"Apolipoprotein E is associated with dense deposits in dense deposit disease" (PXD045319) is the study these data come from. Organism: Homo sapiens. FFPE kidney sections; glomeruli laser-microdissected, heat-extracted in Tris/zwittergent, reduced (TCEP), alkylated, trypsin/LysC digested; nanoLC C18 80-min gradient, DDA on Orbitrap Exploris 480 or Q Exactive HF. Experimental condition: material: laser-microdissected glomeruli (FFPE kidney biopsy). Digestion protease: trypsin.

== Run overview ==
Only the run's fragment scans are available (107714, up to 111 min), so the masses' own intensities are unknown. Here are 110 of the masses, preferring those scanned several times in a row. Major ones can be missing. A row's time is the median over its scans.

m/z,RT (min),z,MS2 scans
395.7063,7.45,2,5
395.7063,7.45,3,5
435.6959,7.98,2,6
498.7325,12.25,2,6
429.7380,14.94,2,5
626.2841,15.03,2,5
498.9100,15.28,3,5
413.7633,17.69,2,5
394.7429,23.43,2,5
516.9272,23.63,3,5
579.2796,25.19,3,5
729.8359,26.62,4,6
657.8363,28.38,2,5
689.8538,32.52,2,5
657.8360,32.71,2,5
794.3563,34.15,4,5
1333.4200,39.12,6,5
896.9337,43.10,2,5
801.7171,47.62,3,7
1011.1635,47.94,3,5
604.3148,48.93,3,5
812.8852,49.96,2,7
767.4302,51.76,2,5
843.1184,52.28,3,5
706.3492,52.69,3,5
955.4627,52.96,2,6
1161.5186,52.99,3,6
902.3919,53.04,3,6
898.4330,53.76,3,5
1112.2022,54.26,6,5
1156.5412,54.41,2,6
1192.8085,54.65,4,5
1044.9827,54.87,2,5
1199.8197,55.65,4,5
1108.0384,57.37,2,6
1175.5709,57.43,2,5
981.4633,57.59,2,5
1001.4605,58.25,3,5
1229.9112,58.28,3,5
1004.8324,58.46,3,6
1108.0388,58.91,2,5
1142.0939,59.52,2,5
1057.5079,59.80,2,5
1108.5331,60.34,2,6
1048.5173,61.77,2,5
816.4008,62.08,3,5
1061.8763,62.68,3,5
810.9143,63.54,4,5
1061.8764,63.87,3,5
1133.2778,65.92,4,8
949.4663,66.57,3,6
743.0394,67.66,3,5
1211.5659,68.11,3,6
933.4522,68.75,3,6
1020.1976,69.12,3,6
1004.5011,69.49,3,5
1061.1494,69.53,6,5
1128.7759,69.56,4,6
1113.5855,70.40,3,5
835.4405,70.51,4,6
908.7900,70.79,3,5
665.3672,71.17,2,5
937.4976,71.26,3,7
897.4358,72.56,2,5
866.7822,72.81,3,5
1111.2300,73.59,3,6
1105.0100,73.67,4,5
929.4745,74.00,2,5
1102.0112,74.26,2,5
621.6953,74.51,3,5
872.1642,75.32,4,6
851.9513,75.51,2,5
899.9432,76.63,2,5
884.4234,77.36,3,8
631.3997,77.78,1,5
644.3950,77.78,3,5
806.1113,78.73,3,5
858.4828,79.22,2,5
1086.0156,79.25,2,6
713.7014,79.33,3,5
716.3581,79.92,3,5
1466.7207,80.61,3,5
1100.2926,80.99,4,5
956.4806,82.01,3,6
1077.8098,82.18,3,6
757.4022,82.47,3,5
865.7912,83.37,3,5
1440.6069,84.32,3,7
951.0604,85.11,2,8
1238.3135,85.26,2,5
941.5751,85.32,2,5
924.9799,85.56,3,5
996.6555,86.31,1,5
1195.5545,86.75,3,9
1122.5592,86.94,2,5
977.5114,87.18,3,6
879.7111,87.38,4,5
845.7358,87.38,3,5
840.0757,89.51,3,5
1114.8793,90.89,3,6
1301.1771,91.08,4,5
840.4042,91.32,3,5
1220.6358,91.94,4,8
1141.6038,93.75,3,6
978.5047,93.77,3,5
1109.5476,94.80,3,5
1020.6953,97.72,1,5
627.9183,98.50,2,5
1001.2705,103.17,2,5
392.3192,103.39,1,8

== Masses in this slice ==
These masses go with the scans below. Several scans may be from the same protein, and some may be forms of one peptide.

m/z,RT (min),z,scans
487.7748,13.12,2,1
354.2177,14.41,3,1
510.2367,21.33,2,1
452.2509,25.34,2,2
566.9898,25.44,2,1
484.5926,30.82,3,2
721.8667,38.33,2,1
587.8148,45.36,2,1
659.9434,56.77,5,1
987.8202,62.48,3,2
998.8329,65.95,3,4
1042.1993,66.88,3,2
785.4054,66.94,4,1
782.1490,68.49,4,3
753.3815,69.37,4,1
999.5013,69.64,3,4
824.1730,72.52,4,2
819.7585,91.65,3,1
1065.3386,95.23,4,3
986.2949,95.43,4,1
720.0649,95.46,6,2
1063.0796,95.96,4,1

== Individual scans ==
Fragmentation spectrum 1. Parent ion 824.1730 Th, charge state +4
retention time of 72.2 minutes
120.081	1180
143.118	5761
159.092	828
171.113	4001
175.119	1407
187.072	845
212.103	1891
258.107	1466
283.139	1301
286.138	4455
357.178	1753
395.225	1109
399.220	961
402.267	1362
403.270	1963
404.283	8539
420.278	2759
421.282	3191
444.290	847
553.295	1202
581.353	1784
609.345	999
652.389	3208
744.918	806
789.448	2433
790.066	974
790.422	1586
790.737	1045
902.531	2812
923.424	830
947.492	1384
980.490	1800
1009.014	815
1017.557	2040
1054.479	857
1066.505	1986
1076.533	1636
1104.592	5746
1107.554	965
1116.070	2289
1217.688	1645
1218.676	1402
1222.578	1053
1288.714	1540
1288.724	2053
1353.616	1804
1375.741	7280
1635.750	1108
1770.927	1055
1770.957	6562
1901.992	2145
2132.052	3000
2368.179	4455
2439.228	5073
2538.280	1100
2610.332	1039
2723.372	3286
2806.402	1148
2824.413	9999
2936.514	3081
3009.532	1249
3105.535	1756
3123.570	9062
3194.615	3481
Best hit: VADALTNAVAHVDDMPNALSALSDLHAHK[Formyl]LR - probable
Fragment matches: a2 (143.118), b2 (171.113), y1 (175.119), internal AD (187.072), internal PN (212.103), internal ADA (258.107), internal PNA (283.139), b3 (286.138), b4 (357.178), y6^2+ (395.225), y3 (444.290), b6-H2O (553.295), y4 (581.353), y10^2+ (609.345), y5 (652.389), y13^2+ (744.918), y6 (789.448), y21^3+ (790.066), y7 (902.531), y18^2+ (1009.014), y8 (1017.557), y9 (1104.592), y20-NH3^2+ (1107.554), y20^2+ (1116.070), y10 (1217.688), y11 (1288.714), y12 (1375.741), y16 (1770.957), y17 (1901.992), y19 (2132.052), y21 (2368.179), y22 (2439.228), y23 (2538.280), y25 (2723.372), y26-H2O (2806.402), y26 (2824.413), y29-H2O (3105.535), y29 (3123.570), y30 (3194.615)

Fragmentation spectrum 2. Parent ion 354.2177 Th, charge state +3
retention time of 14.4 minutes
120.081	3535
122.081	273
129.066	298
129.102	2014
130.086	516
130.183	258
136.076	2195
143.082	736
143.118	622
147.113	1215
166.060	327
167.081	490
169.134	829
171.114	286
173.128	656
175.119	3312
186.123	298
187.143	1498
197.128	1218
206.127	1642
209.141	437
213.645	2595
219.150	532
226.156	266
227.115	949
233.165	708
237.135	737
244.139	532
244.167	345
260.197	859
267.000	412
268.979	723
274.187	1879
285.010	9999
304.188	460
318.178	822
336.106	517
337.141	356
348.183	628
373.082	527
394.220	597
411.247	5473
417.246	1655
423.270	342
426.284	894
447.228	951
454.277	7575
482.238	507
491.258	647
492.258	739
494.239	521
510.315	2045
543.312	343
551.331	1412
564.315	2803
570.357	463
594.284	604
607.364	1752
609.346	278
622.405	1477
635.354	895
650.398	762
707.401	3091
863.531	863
Best hit: SRPLPVHVR - confident
Fragment matches: y1 (175.119), y3^2+ (206.127), b2-NH3 (227.115), b2 (244.139), y2 (274.187), y5^2+ (304.188), y3-NH3 (394.220), y3 (411.247), a4 (426.284), b4 (454.277), y4 (510.315), b5 (551.331), y5 (607.364), a6 (622.405), b6 (650.398)

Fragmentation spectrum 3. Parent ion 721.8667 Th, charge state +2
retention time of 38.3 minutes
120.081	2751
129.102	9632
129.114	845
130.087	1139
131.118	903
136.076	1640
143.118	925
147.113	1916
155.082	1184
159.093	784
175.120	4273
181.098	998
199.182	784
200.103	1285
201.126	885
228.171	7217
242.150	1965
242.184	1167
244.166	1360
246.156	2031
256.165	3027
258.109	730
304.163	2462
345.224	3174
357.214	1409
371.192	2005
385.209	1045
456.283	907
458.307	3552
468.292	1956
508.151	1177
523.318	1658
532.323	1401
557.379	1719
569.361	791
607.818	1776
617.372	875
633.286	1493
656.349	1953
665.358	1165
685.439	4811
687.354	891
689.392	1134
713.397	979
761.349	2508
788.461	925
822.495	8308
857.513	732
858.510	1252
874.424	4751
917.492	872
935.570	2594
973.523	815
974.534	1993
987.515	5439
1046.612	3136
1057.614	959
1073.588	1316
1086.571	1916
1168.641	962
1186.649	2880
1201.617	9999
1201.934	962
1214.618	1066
Best hit: MPC[Trioxidation]QLHQVIVAR - probable
Fragment matches: imm R (129.114), y1 (175.120), y2 (246.156), y3 (345.224), y4 (458.307), y8^2+ (468.292), b4 (508.151), y9^2+ (532.323), y5 (557.379), y10^2+ (607.818), y11^2+ (656.349), y6 (685.439), y7 (822.495), y8 (935.570), y9-NH3 (1046.612), y10 (1214.618)

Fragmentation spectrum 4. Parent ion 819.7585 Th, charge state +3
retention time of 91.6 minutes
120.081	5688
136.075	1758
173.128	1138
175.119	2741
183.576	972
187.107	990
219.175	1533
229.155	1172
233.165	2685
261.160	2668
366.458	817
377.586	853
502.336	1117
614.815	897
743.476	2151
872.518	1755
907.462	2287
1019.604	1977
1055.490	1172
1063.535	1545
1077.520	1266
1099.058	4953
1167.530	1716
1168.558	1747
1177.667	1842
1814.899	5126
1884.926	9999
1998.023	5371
Best hit: LFAQLAGEDAEISAFELQTILR and a sodium ion in place of a proton (+21.982 Da), position not fixed by the fragments - probable
Fragment matches: imm F (120.081), y1 (175.119), a2 (233.165), b2 (261.160), y4 (502.336), y6 (743.476), y7 (872.518), y16^2+ (907.462), y8 (1019.604), y19^2+ (1063.535), y20^2+ (1099.058), b11 (1167.530), y10 (1177.667), y17 (1884.926), y18 (1998.023)

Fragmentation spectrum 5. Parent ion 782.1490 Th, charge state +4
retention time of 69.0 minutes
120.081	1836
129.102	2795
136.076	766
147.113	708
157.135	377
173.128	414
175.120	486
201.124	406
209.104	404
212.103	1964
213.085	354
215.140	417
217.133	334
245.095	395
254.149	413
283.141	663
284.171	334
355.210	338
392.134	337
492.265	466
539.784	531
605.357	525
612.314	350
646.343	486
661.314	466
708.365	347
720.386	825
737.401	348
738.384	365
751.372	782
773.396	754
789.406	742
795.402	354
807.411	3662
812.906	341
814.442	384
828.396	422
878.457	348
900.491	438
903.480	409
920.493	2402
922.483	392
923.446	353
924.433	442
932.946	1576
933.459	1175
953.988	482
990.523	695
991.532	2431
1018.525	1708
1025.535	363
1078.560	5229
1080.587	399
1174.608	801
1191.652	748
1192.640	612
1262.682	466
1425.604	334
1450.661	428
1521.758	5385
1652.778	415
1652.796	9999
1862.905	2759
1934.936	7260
Best hit: KVADALTN[Deamidated]AVAHVDDMPNALSALSDLHAHK - probable
Fragment matches: y1-H2O (129.102), y1 (147.113), internal LS-CO (173.128), internal LS (201.124), internal AH (209.104), internal PN (212.103), internal LT (215.140), internal PNA (283.141), y2 (284.171), y3 (355.210), y4 (492.265), y10^2+ (539.784), y5 (605.357), b13^2+ (646.343), y6 (720.386), y14^2+ (737.401), y7-H2O (789.406), y7 (807.411), b8 (814.442), y8-NH3 (903.480), y8 (920.493), b18-H2O^2+ (923.446), y9 (991.532), y10 (1078.560), b12-H2O (1174.608), y11 (1191.652), b12 (1192.640), y12 (1262.682), b15 (1521.758), b16 (1652.796), b19 (1934.936)

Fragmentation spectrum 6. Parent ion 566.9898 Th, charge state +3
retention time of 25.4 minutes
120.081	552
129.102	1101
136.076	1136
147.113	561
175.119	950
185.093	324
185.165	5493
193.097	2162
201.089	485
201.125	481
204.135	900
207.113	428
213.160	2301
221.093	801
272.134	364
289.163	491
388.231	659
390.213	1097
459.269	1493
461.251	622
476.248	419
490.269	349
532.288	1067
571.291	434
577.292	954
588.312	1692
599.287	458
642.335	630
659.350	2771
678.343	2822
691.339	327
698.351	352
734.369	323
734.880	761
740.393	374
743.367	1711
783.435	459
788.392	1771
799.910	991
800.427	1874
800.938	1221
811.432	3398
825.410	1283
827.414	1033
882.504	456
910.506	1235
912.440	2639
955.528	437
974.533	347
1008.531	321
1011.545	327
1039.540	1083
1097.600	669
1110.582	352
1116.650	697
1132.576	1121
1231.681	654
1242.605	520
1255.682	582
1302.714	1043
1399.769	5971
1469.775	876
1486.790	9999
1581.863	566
Best hit: VLSPADK[Methyl]TNVKAAWGK - possible / VLSPADKTNVK[Methyl]AAWGK - unlikely
Fragment matches (best match): y1-H2O (129.102), y1 (147.113), internal SP (185.093), a2 (185.165), internal LS (201.125), y2 (204.135), b2 (213.160), y3 (390.213), y4 (461.251), y5 (532.288), y9 (974.533), y10 (1116.650), y11 (1231.681), y12 (1302.714), y13 (1399.769), y14-NH3 (1469.775), y14 (1486.790), y15-H2O (1581.863)

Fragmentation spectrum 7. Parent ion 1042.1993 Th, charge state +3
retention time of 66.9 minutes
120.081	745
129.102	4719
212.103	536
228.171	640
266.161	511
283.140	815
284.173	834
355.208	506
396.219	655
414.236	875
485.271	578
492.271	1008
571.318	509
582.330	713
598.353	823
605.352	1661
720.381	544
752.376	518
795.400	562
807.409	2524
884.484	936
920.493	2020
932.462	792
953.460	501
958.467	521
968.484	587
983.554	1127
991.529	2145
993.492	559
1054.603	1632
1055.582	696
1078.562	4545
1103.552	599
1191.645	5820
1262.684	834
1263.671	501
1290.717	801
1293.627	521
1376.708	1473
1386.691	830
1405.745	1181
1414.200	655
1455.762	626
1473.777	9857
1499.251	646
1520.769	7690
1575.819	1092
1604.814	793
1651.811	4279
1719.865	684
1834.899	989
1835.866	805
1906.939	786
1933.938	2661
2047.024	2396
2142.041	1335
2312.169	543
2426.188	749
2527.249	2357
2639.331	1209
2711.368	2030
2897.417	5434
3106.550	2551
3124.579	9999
Against scan 5, this peptide measures about 0.99 Da lighter. The peaks in common include that scan's y4, y5, y6, y7, y8, y9, y10 and y12. Shifted by that mass: that scan's b12 to 1191.645, b15 to 1520.769, b16 to 1651.811, b19 to 1933.938.
Best hit: KVADALTNAVAHVDDMPNALSALSDLHAHK - confident
Fragment matches: y1-H2O (129.102), internal PN (212.103), b2 (228.171), y2-H2O (266.161), internal PNA (283.140), y2 (284.173), y3 (355.208), b4-H2O (396.219), b4 (414.236), b5 (485.271), y4 (492.271), b6 (598.353), y5 (605.352), y6 (720.381), b15-NH3^2+ (752.376), y7 (807.409), b9 (884.484), y8 (920.493), b19-H2O^2+ (958.467), b10 (983.554), y9 (991.529), b11 (1054.603), y10 (1078.562), b12 (1191.645), y12 (1262.684), b13 (1290.717), y13 (1376.708), b14 (1405.745), y14-H2O (1455.762), y14 (1473.777), b15 (1520.769), y15 (1604.814), b16 (1651.811), y16 (1719.865), y17 (1834.899), b19 (1933.938), b20 (2047.024), y20 (2142.041), y22 (2312.169), y23 (2426.188), y24 (2527.249), y26 (2711.368), y28 (2897.417), p (3124.579)

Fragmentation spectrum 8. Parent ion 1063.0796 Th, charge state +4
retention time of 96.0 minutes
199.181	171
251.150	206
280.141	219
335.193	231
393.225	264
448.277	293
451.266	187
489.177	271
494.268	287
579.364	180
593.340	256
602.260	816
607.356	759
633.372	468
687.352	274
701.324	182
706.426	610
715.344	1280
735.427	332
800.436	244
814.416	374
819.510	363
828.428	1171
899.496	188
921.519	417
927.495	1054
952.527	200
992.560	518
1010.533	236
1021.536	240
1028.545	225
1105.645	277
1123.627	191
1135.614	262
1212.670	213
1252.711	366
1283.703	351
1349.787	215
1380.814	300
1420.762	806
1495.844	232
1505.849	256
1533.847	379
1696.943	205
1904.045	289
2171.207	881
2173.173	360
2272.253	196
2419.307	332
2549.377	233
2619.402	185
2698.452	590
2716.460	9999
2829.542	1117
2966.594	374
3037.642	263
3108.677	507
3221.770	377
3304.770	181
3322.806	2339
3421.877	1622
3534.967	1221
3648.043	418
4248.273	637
Best hit: LLSHC[Trioxidation]LLVTLAAHLPAEFTPAVHASLDKFLASVSTVLTSK - probable
Fragment matches: a2 (199.181), internal HL (251.150), internal AAH (280.141), y3 (335.193), internal LAAH (393.225), y4 (448.277), b4 (451.266), internal LSHC[Trioxidation] (489.177), b5 (602.260), a6 (687.352), b6 (715.344), y7 (735.427), a7 (800.436), b7 (828.428), a8 (899.496), y9 (921.519), b8 (927.495), y18^2+ (952.527), y10 (992.560), b9-H2O (1010.533), b9 (1028.545), y11 (1105.645), b10-H2O (1123.627), b11 (1212.670), y12 (1252.711), b12 (1283.703), y13 (1380.814), b13 (1420.762), y14 (1495.844), a14 (1505.849), b14 (1533.847), y18 (1904.045), y21 (2171.207), y22 (2272.253), y23 (2419.307), y25 (2619.402), y26-H2O (2698.452), y26 (2716.460), y27 (2829.542), y28 (2966.594), y29 (3037.642), y30 (3108.677), y31 (3221.770), y32-H2O (3304.770), y32 (3322.806), y33 (3421.877), y34 (3534.967), y35 (3648.043)

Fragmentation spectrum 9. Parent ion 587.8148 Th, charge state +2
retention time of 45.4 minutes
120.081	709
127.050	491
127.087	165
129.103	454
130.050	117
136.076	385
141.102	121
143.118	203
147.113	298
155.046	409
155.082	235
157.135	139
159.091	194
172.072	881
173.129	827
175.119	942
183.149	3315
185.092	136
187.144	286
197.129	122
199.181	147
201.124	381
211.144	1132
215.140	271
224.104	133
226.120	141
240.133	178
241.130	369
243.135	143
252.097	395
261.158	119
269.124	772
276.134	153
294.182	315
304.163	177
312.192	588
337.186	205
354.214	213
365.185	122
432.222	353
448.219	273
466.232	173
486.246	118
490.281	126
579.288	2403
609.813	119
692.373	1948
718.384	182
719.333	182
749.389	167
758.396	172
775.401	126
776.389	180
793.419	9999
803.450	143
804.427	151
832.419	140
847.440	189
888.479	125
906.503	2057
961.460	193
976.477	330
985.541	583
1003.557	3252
Best hit: GNPITIFQER - confident
Fragment matches: imm F (120.081), b2-NH3 (155.046), b2 (172.072), y1 (175.119), internal PI-CO (183.149), internal IT-CO (187.144), internal IT-H2O (197.129), internal PI (211.144), internal IT (215.140), a3 (241.130), b3-NH3 (252.097), internal IF (261.158), b3 (269.124), internal FQ (276.134), internal PIT-H2O (294.182), y2 (304.163), internal PIT (312.192), b4-NH3 (365.185), y3 (432.222), b5-NH3 (466.232), y4 (579.288), y5 (692.373), y6-NH3 (776.389), y6 (793.419), y7 (906.503), y8-H2O (985.541), y8 (1003.557)

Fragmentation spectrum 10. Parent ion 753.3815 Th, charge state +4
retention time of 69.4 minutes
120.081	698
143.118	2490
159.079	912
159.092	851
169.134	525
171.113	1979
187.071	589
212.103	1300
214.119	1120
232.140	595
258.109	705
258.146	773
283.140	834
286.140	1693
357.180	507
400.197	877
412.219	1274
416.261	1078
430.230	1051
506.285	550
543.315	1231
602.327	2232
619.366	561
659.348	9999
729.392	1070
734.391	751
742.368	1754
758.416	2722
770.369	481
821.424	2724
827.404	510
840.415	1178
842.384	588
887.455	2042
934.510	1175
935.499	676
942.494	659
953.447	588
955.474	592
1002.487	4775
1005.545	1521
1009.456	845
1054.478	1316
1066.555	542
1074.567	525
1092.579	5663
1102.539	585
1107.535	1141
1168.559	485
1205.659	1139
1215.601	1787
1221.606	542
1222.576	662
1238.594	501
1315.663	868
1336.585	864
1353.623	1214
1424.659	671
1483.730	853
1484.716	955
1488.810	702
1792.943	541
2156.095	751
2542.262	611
Best hit: no confident match

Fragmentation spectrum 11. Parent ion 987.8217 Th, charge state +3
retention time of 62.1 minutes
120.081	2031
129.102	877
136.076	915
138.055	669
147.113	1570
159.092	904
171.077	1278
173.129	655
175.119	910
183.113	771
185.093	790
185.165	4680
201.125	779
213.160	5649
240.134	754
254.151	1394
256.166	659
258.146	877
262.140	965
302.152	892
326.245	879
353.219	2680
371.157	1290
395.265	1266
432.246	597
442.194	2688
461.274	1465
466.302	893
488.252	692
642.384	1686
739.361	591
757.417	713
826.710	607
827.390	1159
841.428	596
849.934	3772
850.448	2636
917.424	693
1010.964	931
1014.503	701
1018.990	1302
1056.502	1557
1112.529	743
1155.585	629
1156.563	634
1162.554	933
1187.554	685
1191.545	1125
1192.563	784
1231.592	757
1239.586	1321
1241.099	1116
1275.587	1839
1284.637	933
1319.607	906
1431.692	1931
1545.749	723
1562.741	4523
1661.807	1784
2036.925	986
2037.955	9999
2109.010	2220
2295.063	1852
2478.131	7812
Best hit: VIISAPSADAPMFVMGVNHEK[Formyl]YDNSLK - unlikely
Fragment matches: imm F (120.081), y1-H2O (129.102), imm Y (136.076), y1 (147.113), internal IS-CO (173.129), internal IS-H2O (183.113), internal PS (185.093), a2 (185.165), internal IS (201.125), b2 (213.160), b3 (326.245), internal PSAD (371.157), b4-H2O (395.265), internal PSADA (442.194), y4 (461.274), b5-H2O (466.302), y6 (739.361), y17^2+ (1018.990), y22^2+ (1239.586), y10 (1275.587), y12 (1431.692), y13 (1562.741), y14 (1661.807), y17 (2036.925), y22 (2478.131)

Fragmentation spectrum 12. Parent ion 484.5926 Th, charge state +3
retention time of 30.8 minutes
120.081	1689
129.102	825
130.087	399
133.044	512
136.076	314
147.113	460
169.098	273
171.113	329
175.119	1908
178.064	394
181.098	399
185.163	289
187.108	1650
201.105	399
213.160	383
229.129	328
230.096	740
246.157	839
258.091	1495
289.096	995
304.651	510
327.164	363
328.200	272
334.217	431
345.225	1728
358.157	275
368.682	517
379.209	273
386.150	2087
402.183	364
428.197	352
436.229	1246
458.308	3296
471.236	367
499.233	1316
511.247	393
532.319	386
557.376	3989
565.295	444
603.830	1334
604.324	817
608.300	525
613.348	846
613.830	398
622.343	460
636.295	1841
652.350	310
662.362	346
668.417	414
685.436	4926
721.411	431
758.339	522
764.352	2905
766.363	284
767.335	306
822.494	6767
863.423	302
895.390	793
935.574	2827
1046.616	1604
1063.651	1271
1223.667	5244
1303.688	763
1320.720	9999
Against scan 3, the neutral mass is about 9.04 Da heavier. The peaks in common include scan 3's y2, y3, y4, y5, y6, y7, y8 and y9^2+. Moved by the same mass: that scan's y10 to 1223.667.
Best hit: MPC[Carbamidomethyl]QLHQVIVAR - confident
Fragment matches: imm C(cam) (133.044), internal VA (171.113), y1 (175.119), internal VI-CO (185.163), a2 (201.105), internal VI (213.160), y2-NH3 (229.129), internal PC[Carbamidomethyl]-CO (230.096), y2 (246.157), internal PC[Carbamidomethyl] (258.091), internal C[Carbamidomethyl]Q (289.096), y3-NH3 (328.200), y3 (345.225), internal QLH (379.209), internal PC[Carbamidomethyl]Q (386.150), internal C[Carbamidomethyl]QL (402.183), y4 (458.308), internal PC[Carbamidomethyl]QL (499.233), y9^2+ (532.319), y5 (557.376), y10-NH3^2+ (603.830), internal PC[Carbamidomethyl]QLH (636.295), y11-NH3^2+ (652.350), y6-NH3 (668.417), y6 (685.436), internal PC[Carbamidomethyl]QLHQ (764.352), b6 (767.335), y7 (822.494), b7 (895.390), y8 (935.574), y9-NH3 (1046.616), y10 (1223.667), y11-NH3 (1303.688), y11 (1320.720)

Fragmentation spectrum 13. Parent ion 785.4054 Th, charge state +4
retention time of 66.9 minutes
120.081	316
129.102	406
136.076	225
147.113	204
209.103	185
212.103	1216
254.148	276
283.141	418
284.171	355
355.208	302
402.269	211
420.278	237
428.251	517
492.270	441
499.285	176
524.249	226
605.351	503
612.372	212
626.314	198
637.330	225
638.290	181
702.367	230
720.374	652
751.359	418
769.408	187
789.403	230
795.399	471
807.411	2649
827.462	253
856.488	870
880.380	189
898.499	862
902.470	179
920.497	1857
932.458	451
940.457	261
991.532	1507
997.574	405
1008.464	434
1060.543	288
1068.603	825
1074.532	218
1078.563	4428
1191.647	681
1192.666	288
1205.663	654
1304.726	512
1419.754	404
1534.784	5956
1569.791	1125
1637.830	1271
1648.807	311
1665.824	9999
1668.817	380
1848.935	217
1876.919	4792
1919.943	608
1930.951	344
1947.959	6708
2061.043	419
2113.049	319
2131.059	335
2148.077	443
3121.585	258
Best hit: no confident match

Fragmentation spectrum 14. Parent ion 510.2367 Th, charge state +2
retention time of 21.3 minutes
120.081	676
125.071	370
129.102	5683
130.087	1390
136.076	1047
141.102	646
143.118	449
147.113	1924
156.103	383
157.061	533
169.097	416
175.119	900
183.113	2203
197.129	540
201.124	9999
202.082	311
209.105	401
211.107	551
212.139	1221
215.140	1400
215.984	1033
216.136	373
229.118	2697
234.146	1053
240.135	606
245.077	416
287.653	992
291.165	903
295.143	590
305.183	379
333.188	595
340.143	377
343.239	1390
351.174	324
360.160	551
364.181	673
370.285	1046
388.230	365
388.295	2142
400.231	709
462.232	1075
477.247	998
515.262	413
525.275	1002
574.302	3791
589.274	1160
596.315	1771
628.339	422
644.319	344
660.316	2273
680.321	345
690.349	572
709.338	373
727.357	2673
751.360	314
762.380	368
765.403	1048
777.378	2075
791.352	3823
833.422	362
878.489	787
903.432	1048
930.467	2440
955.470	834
Best hit: DLMAHM[Oxidation]ASK - confident
Fragment matches: y1-H2O (129.102), y1-NH3 (130.087), y1 (147.113), a2 (201.124), b2-H2O (211.107), y2-H2O (216.136), b2 (229.118), y2 (234.146), y5^2+ (295.143), y3 (305.183), internal MAH (340.143), b3 (360.160), y5 (589.274), y6-CH4SO (596.315), y6 (660.316), y7-CH4SO (727.357), y7 (791.352)

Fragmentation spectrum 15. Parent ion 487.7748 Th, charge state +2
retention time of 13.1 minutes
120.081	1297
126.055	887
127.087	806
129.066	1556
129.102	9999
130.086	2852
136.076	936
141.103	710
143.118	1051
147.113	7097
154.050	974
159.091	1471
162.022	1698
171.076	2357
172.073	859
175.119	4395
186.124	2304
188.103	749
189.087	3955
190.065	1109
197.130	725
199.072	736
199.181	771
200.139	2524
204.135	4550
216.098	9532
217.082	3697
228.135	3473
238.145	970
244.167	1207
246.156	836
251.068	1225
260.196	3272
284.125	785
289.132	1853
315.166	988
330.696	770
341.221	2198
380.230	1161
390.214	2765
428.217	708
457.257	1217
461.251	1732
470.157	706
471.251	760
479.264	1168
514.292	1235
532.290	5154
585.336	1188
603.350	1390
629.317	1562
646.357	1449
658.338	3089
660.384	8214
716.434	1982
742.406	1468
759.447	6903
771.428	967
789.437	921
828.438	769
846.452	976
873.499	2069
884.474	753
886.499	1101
Best hit: TNVKAAWGK - confident
Fragment matches: y1-H2O (129.102), y1-NH3 (130.086), y1 (147.113), imm W (159.091), y2-H2O (186.124), a2 (188.103), b2-NH3 (199.072), internal KA (200.139), y2 (204.135), b2 (216.098), b3 (315.166), y6^2+ (330.696), y7^2+ (380.230), y3 (390.214), internal KAAW (457.257), y4 (461.251), p-NH3^2+ (479.264), y5 (532.290), b6 (585.336), y6 (660.384), y7 (759.447), b8 (828.438), y8 (873.499)

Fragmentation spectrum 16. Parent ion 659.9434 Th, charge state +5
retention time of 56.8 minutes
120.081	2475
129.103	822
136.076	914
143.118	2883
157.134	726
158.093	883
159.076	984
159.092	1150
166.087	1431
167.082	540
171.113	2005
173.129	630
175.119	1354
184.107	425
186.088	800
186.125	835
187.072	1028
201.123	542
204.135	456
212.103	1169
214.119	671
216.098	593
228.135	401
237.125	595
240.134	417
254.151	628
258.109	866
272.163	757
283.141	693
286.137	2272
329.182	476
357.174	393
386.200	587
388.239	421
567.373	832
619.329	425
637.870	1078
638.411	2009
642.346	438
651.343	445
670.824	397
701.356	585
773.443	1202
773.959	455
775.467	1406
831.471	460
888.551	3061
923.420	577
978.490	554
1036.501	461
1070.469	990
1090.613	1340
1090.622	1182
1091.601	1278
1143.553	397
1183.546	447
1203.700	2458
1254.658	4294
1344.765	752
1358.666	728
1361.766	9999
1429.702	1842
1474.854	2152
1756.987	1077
Relative to scan 1, this peptide measures about 2.02 Da heavier. Shared peaks include that scan's b2, b3, b4 and y1.
Best hit: VADALTNAVAHVDDM[Oxidation]PNALSALSDLHAHK[Methyl]LR - likely / VADALTNAVAHVDDMP[Oxidation]NALSALSDLHAHK[Methyl]LR - unlikely
Fragment matches (best match): a2 (143.118), y1-NH3 (158.093), internal SA (159.076), b2 (171.113), internal LS-CO (173.129), y1 (175.119), internal PN-CO (184.107), internal NA (186.088), internal AD (187.072), internal LS (201.123), internal PN (212.103), internal TN (216.098), internal ALS-H2O (254.151), internal ADA (258.109), internal ALS (272.163), internal PNA (283.141), b3 (286.137), a4 (329.182), b4 (357.174), y6^2+ (388.239), y4 (567.373), y11^2+ (637.870), y5 (638.411), y14^2+ (773.443), y6 (775.467), y7 (888.551), y9 (1090.613), y10 (1203.700), y12 (1361.766), y13 (1474.854), y16 (1756.987)

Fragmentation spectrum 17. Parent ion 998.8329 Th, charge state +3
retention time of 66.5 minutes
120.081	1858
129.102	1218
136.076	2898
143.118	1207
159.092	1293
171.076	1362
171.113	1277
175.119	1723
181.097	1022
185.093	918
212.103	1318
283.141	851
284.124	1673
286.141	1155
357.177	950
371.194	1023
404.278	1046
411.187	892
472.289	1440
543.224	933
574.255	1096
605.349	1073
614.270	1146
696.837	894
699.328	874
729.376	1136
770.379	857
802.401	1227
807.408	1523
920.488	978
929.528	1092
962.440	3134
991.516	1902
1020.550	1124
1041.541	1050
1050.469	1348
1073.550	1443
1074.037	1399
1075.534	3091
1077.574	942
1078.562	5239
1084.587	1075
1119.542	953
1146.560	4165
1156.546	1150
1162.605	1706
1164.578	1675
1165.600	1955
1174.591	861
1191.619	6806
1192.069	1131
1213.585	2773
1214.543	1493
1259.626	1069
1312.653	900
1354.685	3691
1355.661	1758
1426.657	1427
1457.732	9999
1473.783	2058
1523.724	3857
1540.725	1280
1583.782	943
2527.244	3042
Best hit: VADALT[Dehydrated]NAVAHVDDM[Oxidation]PNALSALSDLHAHK - unlikely / VADALTNAVAHVD[Dehydrated]DM[Oxidation]PNALSALSDLHAHK - unlikely
Fragment matches (best match): y1-H2O (129.102), a2 (143.118), b2 (171.113), b3 (286.141), b4 (357.177), y5 (605.349), y15-NH3^2+ (802.401), y7 (807.408), y8 (920.488), y9 (991.516), y10 (1078.562), y22^2+ (1164.578), b13 (1259.626), y14 (1473.783)

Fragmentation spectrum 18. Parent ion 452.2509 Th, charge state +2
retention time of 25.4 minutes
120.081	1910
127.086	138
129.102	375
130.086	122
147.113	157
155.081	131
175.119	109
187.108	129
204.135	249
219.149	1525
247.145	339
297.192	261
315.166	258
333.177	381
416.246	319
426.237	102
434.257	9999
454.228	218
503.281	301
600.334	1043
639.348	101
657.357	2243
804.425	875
Best hit: VFGPGIEGK - confident
Fragment matches: imm F (120.081), internal GP-CO (127.086), y1-H2O (129.102), y1-NH3 (130.086), y1 (147.113), internal GP (155.081), y2-NH3 (187.108), y2 (204.135), a2 (219.149), b2 (247.145), y3-H2O (315.166), y3 (333.177), internal PGIEG (454.228), y5 (503.281), y6 (600.334), y7-H2O (639.348), y7 (657.357), y8 (804.425)

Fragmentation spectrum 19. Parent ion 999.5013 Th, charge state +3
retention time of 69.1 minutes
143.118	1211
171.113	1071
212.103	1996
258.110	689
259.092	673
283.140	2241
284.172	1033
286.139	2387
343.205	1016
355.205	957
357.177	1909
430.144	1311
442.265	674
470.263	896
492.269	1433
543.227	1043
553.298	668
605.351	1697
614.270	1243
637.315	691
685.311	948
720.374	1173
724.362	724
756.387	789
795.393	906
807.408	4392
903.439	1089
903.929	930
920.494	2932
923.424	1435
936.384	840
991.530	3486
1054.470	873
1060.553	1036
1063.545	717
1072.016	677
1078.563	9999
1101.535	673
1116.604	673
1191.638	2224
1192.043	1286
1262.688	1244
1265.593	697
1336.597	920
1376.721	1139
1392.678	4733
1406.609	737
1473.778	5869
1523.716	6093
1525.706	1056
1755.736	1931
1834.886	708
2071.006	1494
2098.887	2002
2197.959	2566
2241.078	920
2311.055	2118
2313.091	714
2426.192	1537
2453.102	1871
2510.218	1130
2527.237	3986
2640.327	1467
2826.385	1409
Relative to scan 7, this peptide measures about 128.09 Da lighter. Recurring here: that scan's y9, y10, y12, y13, y14, y17, y23 and y24. Moved by the same mass: that scan's b4 to 286.139 (b3 here), b5 to 357.177 (b4 here), b6 to 470.263 (b5 here), b9 to 756.387 (b8 here), b12 to 1063.545 (b11 here).
Best hit: VADALTNAVAHVDDMPNALSALSDLHAHK - confident
Fragment matches: a2 (143.118), b2 (171.113), internal PN (212.103), internal ADA (258.110), internal PNA (283.140), y2 (284.172), b3 (286.139), y3 (355.205), b4 (357.177), a5 (442.265), b5 (470.263), y4 (492.269), b6-H2O (553.298), y5 (605.351), y6 (720.374), b8 (756.387), y7 (807.408), b18^2+ (903.439), y8 (920.494), y9 (991.530), y10-H2O (1060.553), b11 (1063.545), y10 (1078.563), y11 (1191.638), y12 (1262.688), y13 (1376.721), b14 (1392.678), y14 (1473.778), b15 (1523.716), y17 (1834.886), y19 (2071.006), y21 (2241.078), y23 (2426.192), y24-NH3 (2510.218), y24 (2527.237), y25 (2640.327), y27 (2826.385)

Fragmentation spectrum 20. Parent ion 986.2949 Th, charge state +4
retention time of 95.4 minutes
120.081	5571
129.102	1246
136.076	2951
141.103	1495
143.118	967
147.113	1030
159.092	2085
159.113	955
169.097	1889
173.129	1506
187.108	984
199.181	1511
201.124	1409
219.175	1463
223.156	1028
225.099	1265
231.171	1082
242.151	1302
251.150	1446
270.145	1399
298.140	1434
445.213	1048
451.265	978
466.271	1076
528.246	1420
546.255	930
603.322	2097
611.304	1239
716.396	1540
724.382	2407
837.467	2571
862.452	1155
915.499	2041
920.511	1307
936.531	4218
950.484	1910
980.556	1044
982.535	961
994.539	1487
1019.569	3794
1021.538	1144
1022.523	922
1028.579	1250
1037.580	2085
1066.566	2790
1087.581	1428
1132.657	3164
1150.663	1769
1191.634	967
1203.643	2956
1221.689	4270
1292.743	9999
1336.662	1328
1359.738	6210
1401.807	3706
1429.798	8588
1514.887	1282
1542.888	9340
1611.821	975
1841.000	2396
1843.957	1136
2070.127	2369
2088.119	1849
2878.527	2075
Best hit: LLSHC[Carbamidomethyl]LLVTLAAHLPAEFTPAVHASLDKFLASVSTVL - probable
Fragment matches: imm F (120.081), internal PA-CO (141.103), internal SV-CO (159.113), internal PA (169.097), internal LS-CO (173.129), internal SV (187.108), a2 (199.181), internal LS (201.124), internal HL-CO (223.156), internal SH (225.099), y2 (231.171), internal HL (251.150), internal TPA (270.145), internal PAE (298.140), b4 (451.265), internal PAEFT (546.255), b5 (611.304), b6 (724.382), b7 (837.467), b17^2+ (920.511), b8 (936.531), b9-H2O (1019.569), b9 (1037.580), b10-H2O (1132.657), b10 (1150.663), y23-H2O^2+ (1191.634), b11 (1221.689), b12 (1292.743), a13 (1401.807), b13 (1429.798), a14 (1514.887), b14 (1542.888), b19-H2O (2070.127), b19 (2088.119), b27 (2878.527)

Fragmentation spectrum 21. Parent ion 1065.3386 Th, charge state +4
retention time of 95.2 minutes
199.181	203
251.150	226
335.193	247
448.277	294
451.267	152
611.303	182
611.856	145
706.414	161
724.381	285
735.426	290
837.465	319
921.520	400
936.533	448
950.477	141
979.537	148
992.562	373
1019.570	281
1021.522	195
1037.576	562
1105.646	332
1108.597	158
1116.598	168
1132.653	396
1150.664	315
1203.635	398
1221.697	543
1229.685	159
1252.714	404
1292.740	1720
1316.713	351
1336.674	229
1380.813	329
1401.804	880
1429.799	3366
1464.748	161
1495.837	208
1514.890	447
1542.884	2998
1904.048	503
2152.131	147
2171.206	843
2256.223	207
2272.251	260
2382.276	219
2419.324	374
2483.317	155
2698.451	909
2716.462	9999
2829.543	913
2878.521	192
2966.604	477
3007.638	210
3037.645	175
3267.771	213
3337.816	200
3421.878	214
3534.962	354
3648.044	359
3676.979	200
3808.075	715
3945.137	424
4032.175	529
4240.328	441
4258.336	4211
Against scan 8, the neutral mass is about 9.04 Da heavier. Recurring here: scan 8's y23, y26, y27, y28, y29, y33, y34 and y35. Moved by the same mass: that scan's b5 to 611.303, b6 to 724.381, b7 to 837.465, b8 to 936.533, b9 to 1037.576.
Best hit: LLSHC[Carbamidomethyl]LLVTLAAHLPAEFTPAVHASLDKFLASVSTVLTSK - confident
Fragment matches: a2 (199.181), internal HL (251.150), y3 (335.193), y4 (448.277), b4 (451.267), b5 (611.303), b6 (724.381), y7 (735.426), b7 (837.465), y9 (921.520), b8 (936.533), y10 (992.562), b9-H2O (1019.570), b9 (1037.576), y11 (1105.646), b10-H2O (1132.653), b10 (1150.664), b11 (1221.697), y12 (1252.714), b12 (1292.740), b25-H2O^2+ (1316.713), y13 (1380.813), a13 (1401.804), b13 (1429.799), y14 (1495.837), a14 (1514.890), b14 (1542.884), y18 (1904.048), y21 (2171.206), b21 (2256.223), y22 (2272.251), y23 (2419.324), y26-H2O (2698.451), y26 (2716.462), y27 (2829.543), b27 (2878.521), y28 (2966.604), y29 (3037.645), b31 (3337.816), y33 (3421.878), y34 (3534.962), y35 (3648.044), y36 (3808.075), y37 (3945.137), y38 (4032.175), p (4258.336)

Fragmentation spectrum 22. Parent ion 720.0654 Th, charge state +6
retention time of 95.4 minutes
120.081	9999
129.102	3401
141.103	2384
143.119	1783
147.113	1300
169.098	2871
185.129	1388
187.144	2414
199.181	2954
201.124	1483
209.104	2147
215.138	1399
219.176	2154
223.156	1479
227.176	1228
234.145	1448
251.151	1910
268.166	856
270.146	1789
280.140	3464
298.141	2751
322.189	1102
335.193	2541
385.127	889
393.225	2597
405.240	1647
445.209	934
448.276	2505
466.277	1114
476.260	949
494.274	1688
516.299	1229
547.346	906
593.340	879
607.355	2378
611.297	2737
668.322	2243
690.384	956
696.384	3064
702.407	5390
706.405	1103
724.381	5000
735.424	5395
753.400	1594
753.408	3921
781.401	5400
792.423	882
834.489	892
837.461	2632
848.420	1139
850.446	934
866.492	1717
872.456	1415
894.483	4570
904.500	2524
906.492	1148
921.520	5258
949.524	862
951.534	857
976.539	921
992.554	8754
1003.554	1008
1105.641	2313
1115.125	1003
Best hit: [Carbamidomethyl]-LLSHC[Carbamidomethyl]LLVTLAAHLPAEFTPAVHASLDKFLASVSTVLTSK - unlikely / LLSH[Carbamidomethyl]C[Carbamidomethyl]LLVTLAAHLPAEFTPAVHASLDKFLASVSTVLTSK - unlikely
Fragment matches (best match): imm F (120.081), y1-H2O (129.102), a1 (143.119), y1 (147.113), y2 (234.145), internal PAV (268.166), internal TPA (270.146), internal AAH (280.140), internal PAE (298.141), internal AHL (322.189), y3 (335.193), internal SHC[Carbamidomethyl] (385.127), internal LAAH (393.225), internal PAEF (445.209), y4 (448.276), internal PAVHA (476.260), y5 (547.346), b5 (668.322), y7 (735.424), a6 (753.408), b6 (781.401), y8 (834.489), b23^3+ (850.446), a7 (866.492), b7 (894.483), y9-NH3 (904.500), y9 (921.520), y10 (992.554), y11 (1105.641)

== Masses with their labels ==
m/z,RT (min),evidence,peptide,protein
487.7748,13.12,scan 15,TNVKAAWGK,HBA1 (or a close relative)
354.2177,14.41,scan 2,SRPLPVHVR,IGSF8
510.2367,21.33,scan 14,DLMAHM[Oxidation]ASK,GAPDH
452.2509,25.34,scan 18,VFGPGIEGK,FLNB
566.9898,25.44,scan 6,VLSPADK[Methyl]TNVKAAWGK (site uncertain),HBA1 (or a close relative)
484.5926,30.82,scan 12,MPC[Carbamidomethyl]QLHQVIVAR,CAPN2
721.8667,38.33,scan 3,MPC[Trioxidation]QLHQVIVAR,CAPN2
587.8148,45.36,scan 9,GNPITIFQER,GAPDH
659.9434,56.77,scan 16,VADALTNAVAHVDDM[Oxidation]PNALSALSDLHAHK[Methyl]LR (site uncertain),HBA1 (or a close relative)
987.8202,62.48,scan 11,VIISAPSADAPMFVMGVNHEK[Formyl]YDNSLK (only a guess),"GAPDH, if the peptide is right"
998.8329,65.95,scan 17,VADALT[Dehydrated]NAVAHVDDM[Oxidation]PNALSALSDLHAHK (only a guess),"HBA1 (or a close relative), if the peptide is right"
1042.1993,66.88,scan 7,KVADALTNAVAHVDDMPNALSALSDLHAHK,HBA1 (or a close relative)
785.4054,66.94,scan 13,unassigned,-
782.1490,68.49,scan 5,KVADALTN[Deamidated]AVAHVDDMPNALSALSDLHAHK,HBA1 (or a close relative)
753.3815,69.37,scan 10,unassigned,-
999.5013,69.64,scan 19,VADALTNAVAHVDDMPNALSALSDLHAHK,HBA1 (or a close relative)
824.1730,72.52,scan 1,VADALTNAVAHVDDMPNALSALSDLHAHK[Formyl]LR,HBA1 (or a close relative)
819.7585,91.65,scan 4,"LFAQLAGEDAEISAFELQTILR, carrying a sodium ion in place of a proton (+21.982 Da) at an undetermined site",CAPN2
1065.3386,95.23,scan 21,LLSHC[Carbamidomethyl]LLVTLAAHLPAEFTPAVHASLDKFLASVSTVLTSK,HBA1 (or a close relative)
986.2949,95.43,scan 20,LLSHC[Carbamidomethyl]LLVTLAAHLPAEFTPAVHASLDKFLASVSTVL,HBA1 (or a close relative)
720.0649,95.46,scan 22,[Carbamidomethyl]-LLSHC[Carbamidomethyl]LLVTLAAHLPAEFTPAVHASLDKFLASVSTVLTSK (only a guess),"HBA1 (or a close relative), if the peptide is right"
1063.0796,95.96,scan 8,LLSHC[Trioxidation]LLVTLAAHLPAEFTPAVHASLDKFLASVSTVLTSK,HBA1 (or a close relative)

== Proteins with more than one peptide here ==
- Scans 1, 5, 6, 7, 8, 15, 16, 19, 20 and 21: 7 peptides of Hemoglobin subunit alpha (HBA1, P69905). These scans cover residues 2-17, 62-93 and 101-140 of its 142 residues. Scans 17 and 22 may belong here too.
- Scans 3, 4 and 12: 2 peptides of Calpain-2 catalytic subunit (CAPN2, P17655). These scans cover residues 537-558 and 638-649 of its 700 residues.
- Scans 9 and 14: 2 peptides of Glyceraldehyde-3-phosphate dehydrogenase (GAPDH, P04406). These scans cover residues 71-80 and 326-334 of its 335 residues. Scan 11 may belong here too.